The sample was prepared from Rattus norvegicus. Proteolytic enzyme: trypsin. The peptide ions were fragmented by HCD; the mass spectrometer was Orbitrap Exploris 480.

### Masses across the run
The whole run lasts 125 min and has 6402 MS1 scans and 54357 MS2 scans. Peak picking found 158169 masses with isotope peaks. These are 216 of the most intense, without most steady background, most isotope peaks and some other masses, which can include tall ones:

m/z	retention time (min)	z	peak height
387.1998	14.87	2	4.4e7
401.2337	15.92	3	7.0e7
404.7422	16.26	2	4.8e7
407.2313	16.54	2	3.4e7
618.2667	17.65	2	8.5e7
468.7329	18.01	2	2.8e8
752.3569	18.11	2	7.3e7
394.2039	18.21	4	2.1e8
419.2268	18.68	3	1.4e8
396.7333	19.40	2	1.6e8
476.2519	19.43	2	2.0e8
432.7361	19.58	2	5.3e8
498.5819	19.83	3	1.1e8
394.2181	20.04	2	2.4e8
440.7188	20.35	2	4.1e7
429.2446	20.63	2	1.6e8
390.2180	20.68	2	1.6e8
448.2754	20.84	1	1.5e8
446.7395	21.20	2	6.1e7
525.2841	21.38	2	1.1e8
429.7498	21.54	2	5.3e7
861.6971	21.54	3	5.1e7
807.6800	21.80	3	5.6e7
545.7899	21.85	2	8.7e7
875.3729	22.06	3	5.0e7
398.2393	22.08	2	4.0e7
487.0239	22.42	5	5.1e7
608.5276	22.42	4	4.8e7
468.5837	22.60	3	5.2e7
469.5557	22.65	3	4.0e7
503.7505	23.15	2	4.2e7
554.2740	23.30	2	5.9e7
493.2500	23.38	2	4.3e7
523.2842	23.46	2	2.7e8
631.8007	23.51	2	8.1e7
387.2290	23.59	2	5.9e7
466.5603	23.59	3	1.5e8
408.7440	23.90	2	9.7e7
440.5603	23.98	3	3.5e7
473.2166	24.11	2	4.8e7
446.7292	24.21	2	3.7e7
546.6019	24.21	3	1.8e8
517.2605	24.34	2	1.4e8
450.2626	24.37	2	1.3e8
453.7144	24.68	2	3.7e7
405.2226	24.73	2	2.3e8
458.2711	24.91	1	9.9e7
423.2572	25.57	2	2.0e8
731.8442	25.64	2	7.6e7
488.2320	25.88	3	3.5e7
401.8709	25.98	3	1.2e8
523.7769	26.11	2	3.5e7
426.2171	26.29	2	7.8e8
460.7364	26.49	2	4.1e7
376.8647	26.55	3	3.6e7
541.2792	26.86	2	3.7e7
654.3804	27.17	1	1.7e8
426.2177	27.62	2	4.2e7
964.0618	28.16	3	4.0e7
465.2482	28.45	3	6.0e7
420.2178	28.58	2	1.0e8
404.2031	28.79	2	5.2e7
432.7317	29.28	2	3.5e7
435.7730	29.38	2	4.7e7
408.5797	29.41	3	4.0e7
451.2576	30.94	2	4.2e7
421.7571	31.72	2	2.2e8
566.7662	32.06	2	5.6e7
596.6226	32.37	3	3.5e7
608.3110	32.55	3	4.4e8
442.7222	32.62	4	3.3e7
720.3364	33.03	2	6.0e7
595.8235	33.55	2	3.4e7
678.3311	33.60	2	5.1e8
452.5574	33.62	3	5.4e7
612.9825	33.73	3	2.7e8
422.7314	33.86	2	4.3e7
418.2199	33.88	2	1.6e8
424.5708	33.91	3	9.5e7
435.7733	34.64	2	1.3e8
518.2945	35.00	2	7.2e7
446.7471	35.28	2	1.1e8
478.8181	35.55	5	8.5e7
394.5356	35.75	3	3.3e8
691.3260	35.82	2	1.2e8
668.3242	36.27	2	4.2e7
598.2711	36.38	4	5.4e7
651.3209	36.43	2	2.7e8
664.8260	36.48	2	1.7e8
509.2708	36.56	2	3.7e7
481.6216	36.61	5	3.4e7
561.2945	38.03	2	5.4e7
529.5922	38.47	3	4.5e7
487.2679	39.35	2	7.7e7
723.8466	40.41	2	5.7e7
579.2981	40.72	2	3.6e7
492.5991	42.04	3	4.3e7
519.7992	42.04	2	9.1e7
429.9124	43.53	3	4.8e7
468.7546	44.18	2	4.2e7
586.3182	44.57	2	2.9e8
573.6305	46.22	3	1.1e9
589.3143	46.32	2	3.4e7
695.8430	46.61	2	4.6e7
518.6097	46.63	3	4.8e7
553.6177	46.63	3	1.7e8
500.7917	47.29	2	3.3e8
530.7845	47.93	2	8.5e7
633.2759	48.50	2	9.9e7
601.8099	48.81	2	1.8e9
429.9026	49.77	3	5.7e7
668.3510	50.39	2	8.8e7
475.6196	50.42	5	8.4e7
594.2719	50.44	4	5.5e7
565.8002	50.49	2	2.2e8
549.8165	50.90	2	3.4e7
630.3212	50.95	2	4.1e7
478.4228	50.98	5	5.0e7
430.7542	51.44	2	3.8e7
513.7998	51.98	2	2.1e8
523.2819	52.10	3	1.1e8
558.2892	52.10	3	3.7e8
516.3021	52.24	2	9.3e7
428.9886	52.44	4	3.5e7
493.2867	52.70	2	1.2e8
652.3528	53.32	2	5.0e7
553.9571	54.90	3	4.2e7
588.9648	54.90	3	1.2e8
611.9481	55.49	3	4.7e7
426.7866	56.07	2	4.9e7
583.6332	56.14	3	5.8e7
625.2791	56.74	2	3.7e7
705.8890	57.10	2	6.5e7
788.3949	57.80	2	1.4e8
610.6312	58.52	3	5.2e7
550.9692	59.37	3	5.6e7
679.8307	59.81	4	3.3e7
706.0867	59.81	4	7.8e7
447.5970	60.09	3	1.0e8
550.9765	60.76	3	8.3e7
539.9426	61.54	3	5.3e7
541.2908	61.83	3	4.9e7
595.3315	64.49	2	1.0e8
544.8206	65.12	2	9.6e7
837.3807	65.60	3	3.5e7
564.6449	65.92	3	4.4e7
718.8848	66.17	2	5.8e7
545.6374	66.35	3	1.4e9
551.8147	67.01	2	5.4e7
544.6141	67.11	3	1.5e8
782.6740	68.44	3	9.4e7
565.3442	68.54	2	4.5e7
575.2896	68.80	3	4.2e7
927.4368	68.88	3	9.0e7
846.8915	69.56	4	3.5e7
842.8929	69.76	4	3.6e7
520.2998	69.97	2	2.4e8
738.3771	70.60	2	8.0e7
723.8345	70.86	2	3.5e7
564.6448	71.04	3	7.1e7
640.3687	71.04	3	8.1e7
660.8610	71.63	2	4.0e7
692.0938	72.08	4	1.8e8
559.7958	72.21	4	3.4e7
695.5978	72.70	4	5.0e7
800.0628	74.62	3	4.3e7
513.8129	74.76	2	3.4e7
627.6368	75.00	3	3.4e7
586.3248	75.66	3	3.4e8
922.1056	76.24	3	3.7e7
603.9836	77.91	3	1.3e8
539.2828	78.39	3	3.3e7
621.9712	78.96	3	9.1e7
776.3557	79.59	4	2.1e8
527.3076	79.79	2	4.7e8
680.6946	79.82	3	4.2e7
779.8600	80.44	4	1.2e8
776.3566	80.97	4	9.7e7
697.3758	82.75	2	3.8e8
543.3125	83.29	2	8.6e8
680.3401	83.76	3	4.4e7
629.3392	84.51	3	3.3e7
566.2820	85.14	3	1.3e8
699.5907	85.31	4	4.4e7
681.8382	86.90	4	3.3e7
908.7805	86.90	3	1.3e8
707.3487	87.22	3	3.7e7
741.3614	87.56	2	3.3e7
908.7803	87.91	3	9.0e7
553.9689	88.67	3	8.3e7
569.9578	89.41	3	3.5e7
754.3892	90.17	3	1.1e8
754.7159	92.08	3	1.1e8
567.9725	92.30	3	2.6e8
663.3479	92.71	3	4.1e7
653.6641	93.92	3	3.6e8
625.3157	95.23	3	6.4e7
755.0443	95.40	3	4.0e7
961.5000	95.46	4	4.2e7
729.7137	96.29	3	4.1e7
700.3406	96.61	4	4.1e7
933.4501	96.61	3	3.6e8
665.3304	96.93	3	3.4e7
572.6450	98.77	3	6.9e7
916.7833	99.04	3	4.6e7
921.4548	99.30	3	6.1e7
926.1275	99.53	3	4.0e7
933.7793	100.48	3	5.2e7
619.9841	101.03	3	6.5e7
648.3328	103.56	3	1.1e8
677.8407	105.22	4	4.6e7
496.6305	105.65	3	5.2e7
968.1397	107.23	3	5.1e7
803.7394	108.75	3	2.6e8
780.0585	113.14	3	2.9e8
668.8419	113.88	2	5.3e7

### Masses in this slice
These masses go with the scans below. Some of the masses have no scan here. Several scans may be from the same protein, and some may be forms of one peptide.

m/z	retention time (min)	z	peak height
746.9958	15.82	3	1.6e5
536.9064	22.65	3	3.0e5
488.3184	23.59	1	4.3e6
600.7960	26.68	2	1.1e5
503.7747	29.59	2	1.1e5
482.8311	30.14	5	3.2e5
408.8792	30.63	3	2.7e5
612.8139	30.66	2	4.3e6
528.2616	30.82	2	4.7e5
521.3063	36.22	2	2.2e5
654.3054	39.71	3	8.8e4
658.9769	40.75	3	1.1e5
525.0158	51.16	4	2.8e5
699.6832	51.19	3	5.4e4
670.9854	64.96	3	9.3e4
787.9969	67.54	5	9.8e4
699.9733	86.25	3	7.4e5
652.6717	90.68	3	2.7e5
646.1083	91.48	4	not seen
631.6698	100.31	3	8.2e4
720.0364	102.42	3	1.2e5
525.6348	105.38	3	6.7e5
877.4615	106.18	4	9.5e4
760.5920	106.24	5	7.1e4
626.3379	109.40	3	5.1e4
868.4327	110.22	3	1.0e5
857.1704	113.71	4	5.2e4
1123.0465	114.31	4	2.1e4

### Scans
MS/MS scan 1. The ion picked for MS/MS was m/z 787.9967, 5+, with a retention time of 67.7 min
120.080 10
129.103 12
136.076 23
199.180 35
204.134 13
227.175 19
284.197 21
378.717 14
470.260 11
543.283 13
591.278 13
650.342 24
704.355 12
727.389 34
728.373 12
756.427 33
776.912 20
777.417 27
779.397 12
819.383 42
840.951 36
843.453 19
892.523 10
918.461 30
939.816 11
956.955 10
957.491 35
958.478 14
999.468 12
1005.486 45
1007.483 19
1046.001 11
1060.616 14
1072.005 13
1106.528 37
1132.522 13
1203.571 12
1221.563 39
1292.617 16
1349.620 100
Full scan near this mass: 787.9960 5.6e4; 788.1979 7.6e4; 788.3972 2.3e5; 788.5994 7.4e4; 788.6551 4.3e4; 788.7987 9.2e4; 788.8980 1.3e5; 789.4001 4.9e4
Interpretation: VSM[Oxidation]KPEFLHLTPGVQLETGGDHLGQQYNSPQEVVGK
Estimated probability: 90%
Alternative assignments: none
Source protein: Uridine 5'-monophosphate synthase (Umps, A6IRJ8)
Ions assigned: [(840.951, "b15^2+"), (957.491, "y9"), (727.389, "b13^2+"), (756.427, "y7"), (777.417, "b14^2+ iso1"), (650.342, "b11^2+"), (136.076, "Y immonium"), (776.912, "b14^2+"), (1007.483, "y19^2+"), (843.453, "y8"), (378.717, "y7^2+"), (543.283, "b9^2+"), (204.134, "y2"), (1072.005, "y20^2+"), (129.103, "y1-H2O"), (956.955, "y18^2+"), (120.080, "F immonium")]
Looks chimeric with: ILGADTSVDLEETGR/2 at m/z 788.40, with b2 227.175, b3 284.197, b5 470.260, y6 704.355, y7 819.383, y9 1005.486, y10 1106.528, y11 1221.563, y13 1349.620

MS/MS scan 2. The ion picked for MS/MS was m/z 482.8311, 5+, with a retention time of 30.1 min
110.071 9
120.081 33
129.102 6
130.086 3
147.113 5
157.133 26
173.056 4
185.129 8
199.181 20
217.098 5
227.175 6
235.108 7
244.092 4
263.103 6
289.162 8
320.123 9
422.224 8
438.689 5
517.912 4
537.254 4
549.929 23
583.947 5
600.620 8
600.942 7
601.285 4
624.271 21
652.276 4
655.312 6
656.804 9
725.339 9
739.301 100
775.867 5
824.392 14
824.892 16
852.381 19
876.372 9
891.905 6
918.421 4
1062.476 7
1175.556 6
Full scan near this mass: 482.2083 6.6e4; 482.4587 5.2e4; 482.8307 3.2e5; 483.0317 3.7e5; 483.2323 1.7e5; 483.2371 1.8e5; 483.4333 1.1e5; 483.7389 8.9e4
Interpretation: AIFDGASTPTHHLSVHSDDSSTK
Estimated probability: 99%
Alternative assignments: none
Source protein: CCM2 scaffold protein (Ccm2, A0A8I5ZT10)
Ions assigned: [(739.301, "y7"), (120.081, "F immonium"), (157.133, "a2"), (549.929, "y15^3+"), (824.892, "y15^2+ iso1"), (824.392, "y15^2+"), (656.804, "y12^2+"), (110.071, "H immonium"), (725.339, "y13^2+"), (320.123, "internal FDG"), (876.372, "y8"), (422.224, "y4"), (185.129, "b2"), (1062.476, "y10"), (235.108, "internal FD-CO"), (129.102, "y1-H2O"), (263.103, "internal FD"), (1175.556, "y11"), (655.312, "y19^3+"), (438.689, "y8^2+"), (147.113, "y1"), (775.867, "y14^2+"), (652.276, "y6"), (918.421, "y17^2+"), (537.254, "y5"), (173.056, "internal DG"), (244.092, "internal DGA"), (130.086, "y1-NH3")]

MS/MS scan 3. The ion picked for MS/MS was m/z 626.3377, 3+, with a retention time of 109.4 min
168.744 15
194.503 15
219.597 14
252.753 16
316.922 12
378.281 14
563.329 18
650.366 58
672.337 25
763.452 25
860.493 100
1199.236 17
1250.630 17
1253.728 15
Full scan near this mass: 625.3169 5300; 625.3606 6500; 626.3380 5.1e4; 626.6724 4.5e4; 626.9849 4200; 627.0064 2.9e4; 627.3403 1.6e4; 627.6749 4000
Interpretation: ITMPIAFNEPLSFLQR
Estimated probability: 90%
Alternative assignments: none
Source protein: Oxysterol-binding protein (Osbpl2, A6KMB6)
Ions assigned: [(860.493, "y7"), (650.366, "y5"), (763.452, "y6"), (672.337, "internal PIAFNE"), (563.329, "y4"), (1250.630, "y10")]

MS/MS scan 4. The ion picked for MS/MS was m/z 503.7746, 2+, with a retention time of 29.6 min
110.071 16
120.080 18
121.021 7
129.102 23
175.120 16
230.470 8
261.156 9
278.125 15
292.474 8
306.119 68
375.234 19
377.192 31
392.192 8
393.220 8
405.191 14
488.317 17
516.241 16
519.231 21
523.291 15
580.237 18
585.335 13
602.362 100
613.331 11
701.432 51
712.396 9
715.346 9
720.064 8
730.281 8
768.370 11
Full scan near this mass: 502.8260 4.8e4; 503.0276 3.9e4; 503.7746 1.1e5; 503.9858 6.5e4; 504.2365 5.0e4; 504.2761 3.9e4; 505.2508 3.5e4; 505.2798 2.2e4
Interpretation: [Gln->pyro-Glu]-QGHVNLTVR
Estimated probability: 99%
Alternative assignments: none
Source protein: Membrane-associated guanylate kinase, WW and PDZ domain-containing protein 1 (Magi1, Q4L1J4)
Ions assigned: [(602.362, "y5"), (306.119, "b3"), (701.432, "y6"), (377.192, "a4"), (519.231, "b5"), (375.234, "y3"), (488.317, "y4"), (175.120, "y1"), (110.071, "H immonium"), (278.125, "a3"), (405.191, "b4"), (585.335, "y5-NH3"), (715.346, "b7-H2O")]

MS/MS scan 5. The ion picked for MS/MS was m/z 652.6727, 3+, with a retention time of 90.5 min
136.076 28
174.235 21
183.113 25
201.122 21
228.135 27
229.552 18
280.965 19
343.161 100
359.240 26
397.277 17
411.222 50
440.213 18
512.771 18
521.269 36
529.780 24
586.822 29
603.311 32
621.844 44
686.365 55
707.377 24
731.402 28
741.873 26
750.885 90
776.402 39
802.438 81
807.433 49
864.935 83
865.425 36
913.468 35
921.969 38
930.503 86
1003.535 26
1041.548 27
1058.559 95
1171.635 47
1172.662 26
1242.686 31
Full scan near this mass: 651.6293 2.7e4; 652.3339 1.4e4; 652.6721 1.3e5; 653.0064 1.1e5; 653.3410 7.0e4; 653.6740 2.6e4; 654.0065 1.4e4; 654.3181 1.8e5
Interpretation: LNDLEEALQQAKEDLAR
Estimated probability: 99%
Alternative assignments: none
Source protein: Keratin, type II cytoskeletal 2 epidermal (KRT2, P35908, Homo sapiens) (or a close relative), a common contaminant
Ions assigned: [(343.161, "b3"), (1058.559, "y9"), (750.885, "y13^2+"), (930.503, "y8"), (864.935, "y15^2+"), (802.438, "y7"), (686.365, "y12^2+"), (807.433, "y14^2+"), (1171.635, "y10"), (621.844, "y11^2+"), (921.969, "y16^2+"), (521.269, "y9-NH3^2+"), (913.468, "y8-NH3"), (603.311, "y5"), (1242.686, "y11"), (731.402, "y6"), (1041.548, "y9-NH3"), (228.135, "b2"), (741.873, "b13^2+"), (359.240, "y3"), (529.780, "y9^2+")]

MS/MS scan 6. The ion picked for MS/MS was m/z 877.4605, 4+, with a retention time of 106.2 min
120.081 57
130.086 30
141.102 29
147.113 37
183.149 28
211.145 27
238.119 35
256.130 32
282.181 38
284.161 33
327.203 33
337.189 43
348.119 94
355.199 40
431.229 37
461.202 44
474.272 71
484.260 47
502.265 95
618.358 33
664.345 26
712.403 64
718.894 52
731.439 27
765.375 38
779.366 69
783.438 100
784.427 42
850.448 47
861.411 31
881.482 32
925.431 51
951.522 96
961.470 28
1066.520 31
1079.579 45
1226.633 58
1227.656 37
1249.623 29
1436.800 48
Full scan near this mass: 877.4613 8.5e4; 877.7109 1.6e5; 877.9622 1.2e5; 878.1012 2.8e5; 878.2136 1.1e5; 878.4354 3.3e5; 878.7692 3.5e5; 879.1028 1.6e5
Interpretation: W[Dioxidation]ELLQQM[Oxidation]NVGTRPINLEPIFQGYIDSLKR
Estimated probability: 40%
Alternative assignments: another sequence or form (prob. 60%)
Source protein: Keratin, type II cytoskeletal 2 epidermal (KRT2, P35908, Homo sapiens) (or a close relative), a common contaminant, if the peptide is right
Ions assigned: [(951.522, "y8"), (348.119, "b2"), (1226.633, "y10"), (120.081, "F immonium"), (718.894, "y12^2+"), (1436.800, "y12"), (1079.579, "y9"), (461.202, "b3"), (618.358, "y5"), (731.439, "y6")]

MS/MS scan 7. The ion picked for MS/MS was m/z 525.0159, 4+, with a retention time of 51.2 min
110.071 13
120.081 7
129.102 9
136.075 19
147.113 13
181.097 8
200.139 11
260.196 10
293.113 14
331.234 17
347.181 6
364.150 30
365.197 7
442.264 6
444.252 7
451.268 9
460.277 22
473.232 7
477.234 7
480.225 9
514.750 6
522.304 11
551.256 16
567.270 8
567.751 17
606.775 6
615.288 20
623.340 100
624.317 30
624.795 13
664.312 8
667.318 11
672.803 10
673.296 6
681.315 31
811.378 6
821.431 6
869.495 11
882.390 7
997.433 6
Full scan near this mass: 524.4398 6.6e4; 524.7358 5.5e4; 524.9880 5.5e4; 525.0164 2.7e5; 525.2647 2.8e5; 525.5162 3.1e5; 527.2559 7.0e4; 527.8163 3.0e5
Interpretation: NLHDALSGHTSNNIYEAIK
Estimated probability: 99%
Alternative assignments: none
Source protein: Elongator complex protein 3 (Elp3, D4ACM1)
Ions assigned: [(623.340, "y5"), (681.315, "b13^2+"), (364.150, "internal YEA"), (460.277, "y4"), (615.288, "b12-H2O^2+"), (136.075, "Y immonium"), (331.234, "y3"), (551.256, "b5"), (293.113, "internal YE"), (147.113, "y1"), (110.071, "H immonium"), (200.139, "a2"), (672.803, "b13-NH3^2+"), (260.196, "y2"), (129.102, "y1-H2O"), (480.225, "b4"), (567.270, "b11^2+"), (365.197, "b3"), (477.234, "internal IYEA"), (473.232, "b9^2+"), (347.181, "b3-H2O"), (514.750, "b10-H2O^2+"), (442.264, "y4-H2O")]

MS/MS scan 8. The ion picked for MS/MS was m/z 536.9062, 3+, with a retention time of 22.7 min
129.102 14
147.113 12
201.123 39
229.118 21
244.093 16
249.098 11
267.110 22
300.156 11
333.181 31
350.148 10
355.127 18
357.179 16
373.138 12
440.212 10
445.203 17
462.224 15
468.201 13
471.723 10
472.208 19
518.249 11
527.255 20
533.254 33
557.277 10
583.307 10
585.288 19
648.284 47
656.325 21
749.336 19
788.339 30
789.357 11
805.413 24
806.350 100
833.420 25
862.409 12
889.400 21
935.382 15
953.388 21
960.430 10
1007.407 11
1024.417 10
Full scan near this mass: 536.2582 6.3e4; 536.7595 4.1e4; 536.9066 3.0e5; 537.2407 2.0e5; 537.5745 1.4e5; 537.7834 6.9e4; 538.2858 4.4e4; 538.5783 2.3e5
Interpretation: VEQDLAM[Oxidation]GTDAEGEK
Estimated probability: 99%
Alternative assignments: none
Source protein: Syntaxin-binding protein 1 (Stxbp1, P61765)
Ions assigned: [(806.350, "y8"), (648.284, "y6"), (201.123, "a2"), (533.254, "y5"), (333.181, "y3"), (788.339, "y8-H2O"), (656.325, "b6"), (229.118, "b2"), (953.388, "y9"), (472.208, "b4"), (585.288, "b5"), (749.336, "y7"), (355.127, "internal EQD-H2O"), (357.179, "b3"), (244.093, "internal QD"), (462.224, "y4"), (935.382, "y9-H2O"), (129.102, "y1-H2O"), (468.201, "y9-H2O^2+"), (147.113, "y1"), (373.138, "internal EQD"), (1007.407, "y10-NH3"), (300.156, "internal DLA"), (1024.417, "y10"), (960.430, "y10-CH4SO")]

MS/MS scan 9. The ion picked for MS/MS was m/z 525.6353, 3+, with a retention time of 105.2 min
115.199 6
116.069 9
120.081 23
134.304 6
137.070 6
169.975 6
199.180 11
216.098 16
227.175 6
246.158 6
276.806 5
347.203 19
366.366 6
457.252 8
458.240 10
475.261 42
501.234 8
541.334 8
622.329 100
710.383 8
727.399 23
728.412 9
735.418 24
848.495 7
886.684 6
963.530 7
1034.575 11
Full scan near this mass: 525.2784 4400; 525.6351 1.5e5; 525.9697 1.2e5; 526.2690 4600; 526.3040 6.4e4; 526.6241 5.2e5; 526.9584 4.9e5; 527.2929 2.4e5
Interpretation: LLSQVADILFQTAR
Estimated probability: 99%
Alternative assignments: none
Source protein: Uridine 5'-monophosphate synthase (Umps, A6IRJ8)
Ions assigned: [(622.329, "y5"), (475.261, "y4"), (735.418, "y6"), (727.399, "b7"), (120.081, "F immonium"), (347.203, "y3"), (216.098, "internal SQ"), (199.180, "a2"), (1034.575, "y9"), (458.240, "y4-NH3"), (457.252, "y4-H2O"), (541.334, "b5"), (963.530, "y8"), (848.495, "y7"), (246.158, "y2"), (227.175, "b2")]

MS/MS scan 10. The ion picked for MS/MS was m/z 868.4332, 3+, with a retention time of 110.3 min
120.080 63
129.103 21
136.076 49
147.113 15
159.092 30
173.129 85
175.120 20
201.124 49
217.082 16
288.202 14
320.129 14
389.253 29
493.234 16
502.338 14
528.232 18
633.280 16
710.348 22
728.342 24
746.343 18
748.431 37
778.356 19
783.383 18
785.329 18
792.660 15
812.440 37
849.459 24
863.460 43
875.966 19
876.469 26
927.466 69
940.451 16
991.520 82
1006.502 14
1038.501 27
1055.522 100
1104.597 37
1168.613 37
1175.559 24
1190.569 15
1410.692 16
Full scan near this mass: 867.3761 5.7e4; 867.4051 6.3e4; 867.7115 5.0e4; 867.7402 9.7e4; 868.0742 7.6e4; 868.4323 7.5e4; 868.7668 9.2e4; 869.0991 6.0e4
Interpretation: TVSESELSTSATELLQDYM[Oxidation]LTLR
Estimated probability: 99%
Alternative assignments: none
Source protein: CCM2 scaffold protein (Ccm2, A0A8I5ZT10)
Ions assigned: [(1055.522, "y8"), (173.129, "a2"), (991.520, "y8-CH4SO"), (927.466, "y7"), (201.124, "b2"), (136.076, "Y immonium"), (812.440, "y6"), (1168.613, "y9"), (389.253, "y3"), (1038.501, "y8-NH3"), (728.342, "b7-H2O"), (1175.559, "b12-H2O"), (175.120, "y1"), (633.280, "b6"), (217.082, "internal SE"), (502.338, "y4"), (288.202, "y2")]

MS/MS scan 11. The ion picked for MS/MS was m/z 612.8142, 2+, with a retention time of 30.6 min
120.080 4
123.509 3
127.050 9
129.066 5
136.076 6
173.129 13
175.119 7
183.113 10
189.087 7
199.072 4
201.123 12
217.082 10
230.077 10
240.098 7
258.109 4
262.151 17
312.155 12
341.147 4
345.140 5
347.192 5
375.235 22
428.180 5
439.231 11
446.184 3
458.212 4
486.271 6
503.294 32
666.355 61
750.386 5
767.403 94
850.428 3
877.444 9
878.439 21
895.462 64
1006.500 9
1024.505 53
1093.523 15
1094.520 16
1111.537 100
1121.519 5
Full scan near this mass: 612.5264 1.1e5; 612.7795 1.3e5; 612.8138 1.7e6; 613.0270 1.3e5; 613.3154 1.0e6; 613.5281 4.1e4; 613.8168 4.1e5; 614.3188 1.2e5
Interpretation: ISEQTYQLSR
Estimated probability: 99%
Alternative assignments: none
Source protein: Syntaxin-binding protein 1 (Stxbp1, P61765)
Ions assigned: [(1111.537, "y9"), (767.403, "y6"), (895.462, "y7"), (666.355, "y5"), (1024.505, "y8"), (503.294, "y4"), (375.235, "y3"), (878.439, "y7-NH3"), (262.151, "y2"), (1094.520, "y9-NH3"), (1093.523, "y9-H2O"), (173.129, "a2"), (312.155, "b3-H2O"), (201.123, "b2"), (439.231, "y7-H2O^2+"), (217.082, "internal SE"), (183.113, "b2-H2O"), (877.444, "y7-H2O"), (1006.500, "y8-H2O"), (175.119, "y1"), (240.098, "internal EQ-H2O"), (189.087, "internal SE-CO"), (486.271, "y4-NH3"), (136.076, "Y immonium"), (345.140, "internal SEQ"), (258.109, "internal EQ"), (199.072, "internal SE-H2O"), (446.184, "internal SEQT")]

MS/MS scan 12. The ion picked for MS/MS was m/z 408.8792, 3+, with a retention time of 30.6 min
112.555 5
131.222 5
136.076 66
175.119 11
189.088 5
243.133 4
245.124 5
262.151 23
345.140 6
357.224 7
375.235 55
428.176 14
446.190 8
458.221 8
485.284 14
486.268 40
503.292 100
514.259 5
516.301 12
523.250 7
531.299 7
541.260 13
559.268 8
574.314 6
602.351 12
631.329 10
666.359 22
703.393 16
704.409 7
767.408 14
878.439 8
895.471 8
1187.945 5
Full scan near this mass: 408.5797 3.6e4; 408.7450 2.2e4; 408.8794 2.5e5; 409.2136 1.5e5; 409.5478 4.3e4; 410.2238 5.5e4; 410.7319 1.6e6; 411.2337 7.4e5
The same neutral mass as scan 11, at another charge and at about the same time. The peaks in common include that scan's y1, y2, y3, y4, y5, y6 and y7.
Interpretation: ISEQTYQLSR
Estimated probability: 99%
Alternative assignments: none
Source protein: Syntaxin-binding protein 1 (Stxbp1, P61765)
Ions assigned: [(503.292, "y4"), (136.076, "Y immonium"), (375.235, "y3"), (486.268, "y4-NH3"), (262.151, "y2"), (666.359, "y5"), (485.284, "y4-H2O"), (767.408, "y6"), (541.260, "b5-H2O"), (175.119, "y1"), (446.190, "internal SEQT"), (559.268, "b5"), (878.439, "y7-NH3"), (458.221, "b4"), (895.471, "y7"), (357.224, "y3-H2O"), (345.140, "internal SEQ"), (245.124, "y2-NH3")]

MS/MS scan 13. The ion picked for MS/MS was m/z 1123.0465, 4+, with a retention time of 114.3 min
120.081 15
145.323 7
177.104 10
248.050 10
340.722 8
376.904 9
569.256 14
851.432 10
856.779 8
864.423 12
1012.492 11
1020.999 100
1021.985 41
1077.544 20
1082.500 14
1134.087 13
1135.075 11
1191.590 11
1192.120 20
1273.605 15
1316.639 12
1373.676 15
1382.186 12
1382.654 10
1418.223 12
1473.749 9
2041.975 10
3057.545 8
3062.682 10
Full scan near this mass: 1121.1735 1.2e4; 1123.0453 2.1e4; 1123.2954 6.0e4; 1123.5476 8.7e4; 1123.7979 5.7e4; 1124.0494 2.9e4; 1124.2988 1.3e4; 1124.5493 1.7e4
Interpretation: GFDPSSPVLHELTFQAMSYDLLPIENDVYKYETSGIGEAR
Estimated probability: 60%
Alternative assignments: another sequence or form (prob. 40%)
Source protein: Syntaxin-binding protein 1 (Stxbp1, P61765), if the peptide is right
Ions assigned: [(1020.999, "y18^2+"), (1077.544, "y19^2+"), (1273.605, "b23^2+"), (1373.676, "y12"), (120.081, "F immonium"), (569.256, "internal PIEND"), (1082.500, "y10"), (1134.087, "y20^2+"), (1316.639, "y23^2+"), (1382.186, "y24^2+"), (1191.590, "y21^2+"), (1012.492, "y18-NH3^2+"), (177.104, "a2")]

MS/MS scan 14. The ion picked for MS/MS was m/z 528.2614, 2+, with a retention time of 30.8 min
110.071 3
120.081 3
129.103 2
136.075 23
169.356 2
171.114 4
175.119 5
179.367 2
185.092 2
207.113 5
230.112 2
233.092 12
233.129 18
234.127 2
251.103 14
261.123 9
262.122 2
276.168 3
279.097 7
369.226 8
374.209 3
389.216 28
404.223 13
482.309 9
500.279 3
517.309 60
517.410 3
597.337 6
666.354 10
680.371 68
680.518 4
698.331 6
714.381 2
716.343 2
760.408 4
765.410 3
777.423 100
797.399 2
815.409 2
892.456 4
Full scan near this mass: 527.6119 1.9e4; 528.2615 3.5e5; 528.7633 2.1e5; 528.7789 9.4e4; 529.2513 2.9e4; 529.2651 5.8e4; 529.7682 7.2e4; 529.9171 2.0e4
Interpretation: YDPYLQTR
Estimated probability: 99%
Alternative assignments: none
Source protein: Elongator complex protein 3 (Elp3, D4ACM1)
Ions assigned: [(777.423, "y6"), (680.371, "y5"), (517.309, "y4"), (389.216, "y6^2+"), (136.075, "Y immonium"), (233.129, "internal PY-CO"), (251.103, "a2"), (404.223, "y3"), (261.123, "internal PY"), (279.097, "b2"), (175.119, "y1"), (892.456, "y7"), (760.408, "y6-NH3"), (276.168, "y2"), (374.209, "internal PYL"), (500.279, "y4-NH3"), (230.112, "internal QT")]

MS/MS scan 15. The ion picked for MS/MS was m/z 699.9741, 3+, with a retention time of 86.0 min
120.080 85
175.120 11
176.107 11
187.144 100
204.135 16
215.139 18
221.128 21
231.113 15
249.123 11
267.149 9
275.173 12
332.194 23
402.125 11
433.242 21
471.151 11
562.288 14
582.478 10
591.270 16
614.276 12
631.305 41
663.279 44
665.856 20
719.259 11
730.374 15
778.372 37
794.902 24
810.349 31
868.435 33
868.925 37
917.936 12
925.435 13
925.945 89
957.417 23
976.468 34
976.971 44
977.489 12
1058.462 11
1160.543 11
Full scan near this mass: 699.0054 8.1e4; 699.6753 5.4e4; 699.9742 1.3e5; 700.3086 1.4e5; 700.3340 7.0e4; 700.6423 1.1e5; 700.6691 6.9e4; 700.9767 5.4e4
Interpretation: no peptide assigned

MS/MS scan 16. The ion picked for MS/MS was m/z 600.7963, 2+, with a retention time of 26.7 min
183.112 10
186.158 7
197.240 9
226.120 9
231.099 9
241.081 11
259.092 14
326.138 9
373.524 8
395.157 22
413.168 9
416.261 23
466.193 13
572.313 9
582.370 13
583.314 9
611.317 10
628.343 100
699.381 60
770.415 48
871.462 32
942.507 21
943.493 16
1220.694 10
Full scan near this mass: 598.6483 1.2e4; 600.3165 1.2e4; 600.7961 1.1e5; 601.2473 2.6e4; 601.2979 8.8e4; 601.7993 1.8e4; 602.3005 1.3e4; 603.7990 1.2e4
Interpretation: EEATAAPDLAGR
Estimated probability: 99%
Alternative assignments: none
Source protein: General receptor for phosphoinositides 1-associated scaffold protein (Tamalin, Q8R4T5)
Ions assigned: [(628.343, "y6"), (699.381, "y7"), (770.415, "y8"), (871.462, "y9"), (416.261, "y4"), (942.507, "y10"), (259.092, "b2"), (241.081, "b2-H2O"), (611.317, "y6-NH3"), (231.099, "a2"), (413.168, "b4-H2O")]

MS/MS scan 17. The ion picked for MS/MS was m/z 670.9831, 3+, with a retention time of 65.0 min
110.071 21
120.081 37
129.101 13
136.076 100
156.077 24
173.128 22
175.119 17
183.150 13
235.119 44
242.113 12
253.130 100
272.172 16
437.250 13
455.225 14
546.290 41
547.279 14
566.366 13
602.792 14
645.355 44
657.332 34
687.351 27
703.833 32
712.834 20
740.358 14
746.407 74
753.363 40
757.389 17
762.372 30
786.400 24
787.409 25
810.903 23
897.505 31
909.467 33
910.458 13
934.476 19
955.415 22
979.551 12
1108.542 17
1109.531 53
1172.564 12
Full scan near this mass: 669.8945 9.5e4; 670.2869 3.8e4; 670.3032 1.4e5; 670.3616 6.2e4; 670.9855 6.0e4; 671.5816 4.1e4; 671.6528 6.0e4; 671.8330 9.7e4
Interpretation: GPQATQEQDFYTVELER
Estimated probability: 90%
Alternative assignments: none
Source protein: Membrane-associated guanylate kinase, WW and PDZ domain-containing protein 1 (Magi1, Q4L1J4)
Ions assigned: [(136.076, "Y immonium"), (746.407, "y6"), (645.355, "y5"), (546.290, "y4"), (120.081, "F immonium"), (909.467, "y7"), (955.415, "b9"), (175.119, "y1"), (455.225, "b5")]

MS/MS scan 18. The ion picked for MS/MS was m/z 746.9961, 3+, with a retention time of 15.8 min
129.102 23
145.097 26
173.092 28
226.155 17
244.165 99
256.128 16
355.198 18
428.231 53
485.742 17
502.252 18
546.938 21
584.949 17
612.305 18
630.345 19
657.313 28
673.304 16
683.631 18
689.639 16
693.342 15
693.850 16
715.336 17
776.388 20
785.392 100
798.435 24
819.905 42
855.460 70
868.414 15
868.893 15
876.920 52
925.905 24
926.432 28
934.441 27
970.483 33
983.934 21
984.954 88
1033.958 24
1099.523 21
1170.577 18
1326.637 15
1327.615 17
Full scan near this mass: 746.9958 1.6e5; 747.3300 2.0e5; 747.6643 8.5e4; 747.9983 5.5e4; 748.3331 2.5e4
Interpretation: none found

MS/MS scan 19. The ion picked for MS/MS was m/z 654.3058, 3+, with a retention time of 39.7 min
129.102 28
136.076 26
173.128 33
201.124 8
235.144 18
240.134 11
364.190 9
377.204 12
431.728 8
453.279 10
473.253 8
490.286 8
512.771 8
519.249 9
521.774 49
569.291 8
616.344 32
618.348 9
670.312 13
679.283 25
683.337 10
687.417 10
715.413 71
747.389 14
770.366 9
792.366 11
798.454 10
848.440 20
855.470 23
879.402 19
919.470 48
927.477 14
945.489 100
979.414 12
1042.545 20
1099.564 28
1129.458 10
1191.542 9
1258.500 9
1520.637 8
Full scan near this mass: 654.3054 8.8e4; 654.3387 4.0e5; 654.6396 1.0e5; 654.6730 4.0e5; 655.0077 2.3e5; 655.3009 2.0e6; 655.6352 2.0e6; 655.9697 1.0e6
Interpretation: TAQDPGISPSQSLC[Carbamidomethyl]AEGSR
Estimated probability: 90%
Alternative assignments: none
Source protein: CCM2 scaffold protein (Ccm2, A0A8I5ZT10)
Ions assigned: [(679.283, "y6"), (879.402, "y8"), (792.366, "y7"), (683.337, "b7"), (770.366, "b8"), (1191.542, "y11"), (519.249, "y5")]

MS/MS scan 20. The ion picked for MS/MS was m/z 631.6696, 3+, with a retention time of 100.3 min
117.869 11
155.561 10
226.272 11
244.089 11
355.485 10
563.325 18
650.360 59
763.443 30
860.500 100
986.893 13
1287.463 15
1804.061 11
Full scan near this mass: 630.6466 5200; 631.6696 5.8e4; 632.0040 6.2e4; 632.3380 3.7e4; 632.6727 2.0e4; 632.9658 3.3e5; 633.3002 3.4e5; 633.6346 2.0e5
Relative to scan 3, the neutral mass is about 16.00 Da heavier. The peaks in common include that scan's y4, y5, y6 and y7.
Interpretation: ITM[Oxidation]PIAFNEPLSFLQR
Estimated probability: 90%
Alternative assignments: none
Source protein: Oxysterol-binding protein (Osbpl2, A6KMB6)
Ions assigned: [(860.500, "y7"), (650.360, "y5"), (763.443, "y6"), (563.325, "y4")]

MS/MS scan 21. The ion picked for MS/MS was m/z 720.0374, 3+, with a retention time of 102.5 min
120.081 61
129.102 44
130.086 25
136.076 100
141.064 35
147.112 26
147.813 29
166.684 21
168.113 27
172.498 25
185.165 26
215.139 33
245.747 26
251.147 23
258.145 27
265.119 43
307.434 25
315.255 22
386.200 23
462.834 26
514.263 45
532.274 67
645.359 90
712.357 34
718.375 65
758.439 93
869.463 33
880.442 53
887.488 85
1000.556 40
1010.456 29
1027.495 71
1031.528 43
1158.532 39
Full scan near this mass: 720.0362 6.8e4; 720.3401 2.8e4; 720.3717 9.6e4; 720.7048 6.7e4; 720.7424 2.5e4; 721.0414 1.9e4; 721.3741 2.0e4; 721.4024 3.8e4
Interpretation: LHSVC[Carbamidomethyl]TLSEMLEILEQQK
Estimated probability: 90%
Alternative assignments: none
Source protein: Uridine 5'-monophosphate synthase (Umps, A6IRJ8)
Ions assigned: [(758.439, "y6"), (645.359, "y5"), (887.488, "y7"), (1027.495, "b9"), (532.274, "y4"), (880.442, "b8-H2O"), (514.263, "y4-H2O"), (129.102, "y1-H2O"), (1000.556, "y8"), (1158.532, "b10"), (215.139, "internal TL"), (869.463, "y7-H2O"), (258.145, "y2-NH3"), (147.112, "y1"), (130.086, "y1-NH3"), (386.200, "y3-NH3"), (251.147, "b2")]

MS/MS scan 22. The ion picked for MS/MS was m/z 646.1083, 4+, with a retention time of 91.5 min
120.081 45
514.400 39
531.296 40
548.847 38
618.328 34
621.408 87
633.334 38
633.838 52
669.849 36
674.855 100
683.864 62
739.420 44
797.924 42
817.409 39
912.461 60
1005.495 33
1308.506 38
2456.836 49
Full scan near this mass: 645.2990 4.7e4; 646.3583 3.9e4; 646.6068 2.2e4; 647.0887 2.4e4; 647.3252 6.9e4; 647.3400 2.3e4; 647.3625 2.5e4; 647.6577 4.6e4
Interpretation: no peptide assigned

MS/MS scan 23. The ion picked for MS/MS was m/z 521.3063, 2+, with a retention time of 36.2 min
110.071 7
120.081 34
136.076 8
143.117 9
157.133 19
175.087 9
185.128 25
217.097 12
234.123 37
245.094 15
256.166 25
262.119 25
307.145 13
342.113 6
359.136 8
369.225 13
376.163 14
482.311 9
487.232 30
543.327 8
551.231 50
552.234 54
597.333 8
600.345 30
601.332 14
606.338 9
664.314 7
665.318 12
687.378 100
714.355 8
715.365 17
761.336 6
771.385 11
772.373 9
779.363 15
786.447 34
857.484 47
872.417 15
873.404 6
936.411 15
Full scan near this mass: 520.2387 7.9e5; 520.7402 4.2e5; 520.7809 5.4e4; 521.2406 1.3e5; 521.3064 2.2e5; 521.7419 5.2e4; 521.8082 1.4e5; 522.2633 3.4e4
Interpretation: ALAVSGGTLPR
Estimated probability: 99%
Alternative assignments: none
Source protein: General receptor for phosphoinositides 1-associated scaffold protein (Tamalin, Q8R4T5)
Ions assigned: [(687.378, "y7"), (857.484, "y9"), (786.447, "y8"), (600.345, "y6"), (256.166, "b3"), (185.128, "b2"), (157.133, "a2"), (543.327, "y5")]

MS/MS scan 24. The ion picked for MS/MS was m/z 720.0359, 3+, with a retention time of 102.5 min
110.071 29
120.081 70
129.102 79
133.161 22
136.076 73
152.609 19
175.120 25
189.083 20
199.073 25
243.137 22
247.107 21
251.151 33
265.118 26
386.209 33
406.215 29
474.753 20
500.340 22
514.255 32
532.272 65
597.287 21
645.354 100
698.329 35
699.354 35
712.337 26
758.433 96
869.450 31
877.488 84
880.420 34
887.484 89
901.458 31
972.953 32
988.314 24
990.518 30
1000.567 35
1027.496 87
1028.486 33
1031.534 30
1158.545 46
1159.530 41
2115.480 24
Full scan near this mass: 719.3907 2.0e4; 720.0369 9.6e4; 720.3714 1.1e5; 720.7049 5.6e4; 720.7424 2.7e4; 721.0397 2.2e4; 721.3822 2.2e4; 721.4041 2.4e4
Same precursor as scan 21 and at about the same time. The peaks in common include scan 21's b2, b9, b10, y4, y5, y6, y7 and y8.
Interpretation: LHSVC[Carbamidomethyl]TLSEMLEILEQQK
Estimated probability: 99%
Alternative assignments: none
Source protein: Uridine 5'-monophosphate synthase (Umps, A6IRJ8)
Ions assigned: [(645.354, "y5"), (758.433, "y6"), (887.484, "y7"), (1027.496, "b9"), (129.102, "y1-H2O"), (532.272, "y4"), (1158.545, "b10"), (1000.567, "y8"), (698.329, "b6"), (880.420, "b8-H2O"), (251.151, "b2"), (386.209, "y3-NH3"), (514.255, "b9^2+"), (110.071, "H immonium"), (406.215, "b7^2+"), (597.287, "b5")]

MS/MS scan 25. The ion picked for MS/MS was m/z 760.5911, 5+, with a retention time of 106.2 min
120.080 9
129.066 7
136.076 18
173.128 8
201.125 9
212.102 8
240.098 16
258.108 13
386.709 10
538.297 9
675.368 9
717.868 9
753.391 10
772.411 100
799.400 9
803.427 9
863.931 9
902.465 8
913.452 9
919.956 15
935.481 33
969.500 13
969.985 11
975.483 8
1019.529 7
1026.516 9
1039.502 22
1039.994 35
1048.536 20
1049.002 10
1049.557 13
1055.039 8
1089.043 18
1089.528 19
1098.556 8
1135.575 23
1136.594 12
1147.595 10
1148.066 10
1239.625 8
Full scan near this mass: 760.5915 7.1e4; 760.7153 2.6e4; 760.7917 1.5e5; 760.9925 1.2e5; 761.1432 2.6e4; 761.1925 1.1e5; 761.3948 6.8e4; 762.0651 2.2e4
Interpretation: EQLEEQLRPLPAHDYFEVVAADLSLYPHLYSR
Estimated probability: 90%
Alternative assignments: none
Source protein: RCG43312 (Upf3a, Q5I0C8)
Ions assigned: [(772.411, "y6"), (1039.994, "b17-NH3^2+"), (935.481, "y7"), (1135.575, "y9"), (1039.502, "b17-H2O^2+"), (1089.528, "b18-NH3^2+"), (136.076, "Y immonium"), (1089.043, "b18-H2O^2+"), (240.098, "b2-H2O"), (258.108, "b2"), (753.391, "y13^2+"), (386.709, "y6^2+"), (1147.595, "b19^2+"), (538.297, "y4"), (717.868, "y12^2+"), (1026.516, "b8"), (201.125, "internal LS"), (120.080, "F immonium"), (675.368, "y5"), (975.483, "b16-NH3^2+"), (173.128, "internal LS-CO")]

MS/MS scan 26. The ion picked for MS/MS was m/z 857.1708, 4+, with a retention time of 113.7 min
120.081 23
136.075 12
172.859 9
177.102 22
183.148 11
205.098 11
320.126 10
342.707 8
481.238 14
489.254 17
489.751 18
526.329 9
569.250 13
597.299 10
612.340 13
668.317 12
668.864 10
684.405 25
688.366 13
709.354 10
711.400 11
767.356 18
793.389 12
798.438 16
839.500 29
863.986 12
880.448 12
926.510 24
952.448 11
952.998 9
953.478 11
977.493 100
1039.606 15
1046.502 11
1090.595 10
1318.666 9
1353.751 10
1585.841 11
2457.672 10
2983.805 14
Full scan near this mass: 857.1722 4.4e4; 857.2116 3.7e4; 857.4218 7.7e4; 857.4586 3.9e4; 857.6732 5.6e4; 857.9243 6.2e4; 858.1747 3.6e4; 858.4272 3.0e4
Interpretation: GFDPSSPVLHELTFQAMSYDLLPIENDVYK
Estimated probability: 60%
Alternative assignments: another sequence or form (prob. 40%)
Source protein: Syntaxin-binding protein 1 (Stxbp1, P61765), if the peptide is right
Ions assigned: [(977.493, "y8"), (120.081, "F immonium"), (177.102, "a2"), (767.356, "y6"), (489.254, "y8^2+"), (136.075, "Y immonium"), (880.448, "y7"), (205.098, "b2"), (1090.595, "y9"), (320.126, "b3"), (1318.666, "y11")]

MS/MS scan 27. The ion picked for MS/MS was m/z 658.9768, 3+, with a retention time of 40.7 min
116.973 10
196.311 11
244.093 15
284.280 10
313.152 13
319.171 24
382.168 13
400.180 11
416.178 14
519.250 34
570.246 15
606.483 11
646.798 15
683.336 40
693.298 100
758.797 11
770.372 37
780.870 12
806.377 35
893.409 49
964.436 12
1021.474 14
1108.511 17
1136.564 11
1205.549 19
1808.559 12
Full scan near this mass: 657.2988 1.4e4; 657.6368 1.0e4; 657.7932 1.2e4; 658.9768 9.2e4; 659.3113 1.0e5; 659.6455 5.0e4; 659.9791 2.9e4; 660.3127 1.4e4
Against scan 19, this peptide measures about 14.01 Da heavier. Shared peaks include scan 19's b7, b8 and y5. Shifted by that mass: that scan's y6 to 693.298, y7 to 806.377, y8 to 893.409, y11 to 1205.549.
Interpretation: TAQDPGISPSQSLC[Propionamide]AEGSR
Estimated probability: 75%
Alternative assignments: another sequence or form (prob. 25%)
Source protein: CCM2 scaffold protein (Ccm2, A0A8I5ZT10), if the peptide is right
Ions assigned: [(693.298, "y6"), (893.409, "y8"), (683.336, "b7"), (770.372, "b8"), (806.377, "y7"), (519.250, "y5"), (319.171, "y3"), (1205.549, "y11"), (1108.511, "y10"), (646.798, "y12^2+"), (570.246, "b6"), (244.093, "internal QD"), (1021.474, "y9"), (416.178, "b4"), (313.152, "internal PSQ"), (400.180, "internal SPSQ")]

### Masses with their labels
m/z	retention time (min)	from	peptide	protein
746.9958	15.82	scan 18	not assigned	-
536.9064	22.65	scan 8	VEQDLAM[Oxidation]GTDAEGEK	Stxbp1
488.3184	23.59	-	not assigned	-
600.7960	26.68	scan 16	EEATAAPDLAGR	Tamalin
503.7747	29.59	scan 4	[Gln->pyro-Glu]-QGHVNLTVR	Magi1
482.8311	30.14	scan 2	AIFDGASTPTHHLSVHSDDSSTK	Ccm2
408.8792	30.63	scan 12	ISEQTYQLSR	Stxbp1
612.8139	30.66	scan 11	ISEQTYQLSR	Stxbp1
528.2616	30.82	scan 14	YDPYLQTR	Elp3
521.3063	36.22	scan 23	ALAVSGGTLPR	Tamalin
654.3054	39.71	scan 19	TAQDPGISPSQSLC[Carbamidomethyl]AEGSR	Ccm2
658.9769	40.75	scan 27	TAQDPGISPSQSLC[Propionamide]AEGSR (uncertain)	Ccm2, if the peptide is right
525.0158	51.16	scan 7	NLHDALSGHTSNNIYEAIK	Elp3
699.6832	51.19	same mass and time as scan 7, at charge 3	NLHDALSGHTSNNIYEAIK	Elp3
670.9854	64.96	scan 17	GPQATQEQDFYTVELER	Magi1
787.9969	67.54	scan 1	VSM[Oxidation]KPEFLHLTPGVQLETGGDHLGQQYNSPQEVVGK	Umps
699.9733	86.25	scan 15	not assigned	-
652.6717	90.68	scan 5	LNDLEEALQQAKEDLAR	KRT2 of Homo sapiens (or a close relative), a contaminant
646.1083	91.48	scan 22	not assigned	-
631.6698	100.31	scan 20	ITM[Oxidation]PIAFNEPLSFLQR	Osbpl2
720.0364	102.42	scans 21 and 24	LHSVC[Carbamidomethyl]TLSEMLEILEQQK	Umps
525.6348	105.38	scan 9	LLSQVADILFQTAR	Umps
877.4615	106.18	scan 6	W[Dioxidation]ELLQQM[Oxidation]NVGTRPINLEPIFQGYIDSLKR (only a guess)	KRT2 of Homo sapiens (or a close relative), a contaminant, if the peptide is right
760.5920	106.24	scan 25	EQLEEQLRPLPAHDYFEVVAADLSLYPHLYSR	Upf3a
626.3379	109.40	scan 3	ITMPIAFNEPLSFLQR	Osbpl2
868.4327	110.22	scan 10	TVSESELSTSATELLQDYM[Oxidation]LTLR	Ccm2
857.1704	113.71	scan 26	GFDPSSPVLHELTFQAMSYDLLPIENDVYK (uncertain)	Stxbp1, if the peptide is right
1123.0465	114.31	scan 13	GFDPSSPVLHELTFQAMSYDLLPIENDVYKYETSGIGEAR (uncertain)	Stxbp1, if the peptide is right

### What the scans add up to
- Scans 1, 9, 21 and 24: 3 peptides of Uridine 5'-monophosphate synthase (Umps, A6IRJ8). These scans cover residues 49-62, 170-187 and 406-441 of its 481 residues.
- Scans 2, 10 and 19: 3 peptides of CCM2 scaffold protein (Ccm2, A0A8I5ZT10). These scans cover residues 193-211, 268-290 and 330-352 of its 489 residues. Scan 27 may belong here too.
- Scans 4 and 17: 2 peptides of Membrane-associated guanylate kinase, WW and PDZ domain-containing protein 1 (Magi1, Q4L1J4). These scans cover residues 913-921 and 1140-1156 of its 1255 residues.
- Scans 7 and 14: 2 peptides of Elongator complex protein 3 (Elp3, D4ACM1). These scans cover residues 149-156 and 195-213 of its 554 residues.
- Scans 8, 11 and 12: 2 peptides of Syntaxin-binding protein 1 (Stxbp1, P61765). These scans cover residues 368-382 and 468-477 of its 594 residues. Scans 13 and 26 may belong here too.
- Scans 16 and 23: 2 peptides of General receptor for phosphoinositides 1-associated scaffold protein (Tamalin, Q8R4T5). These scans cover residues 13-24 and 69-79 of its 394 residues.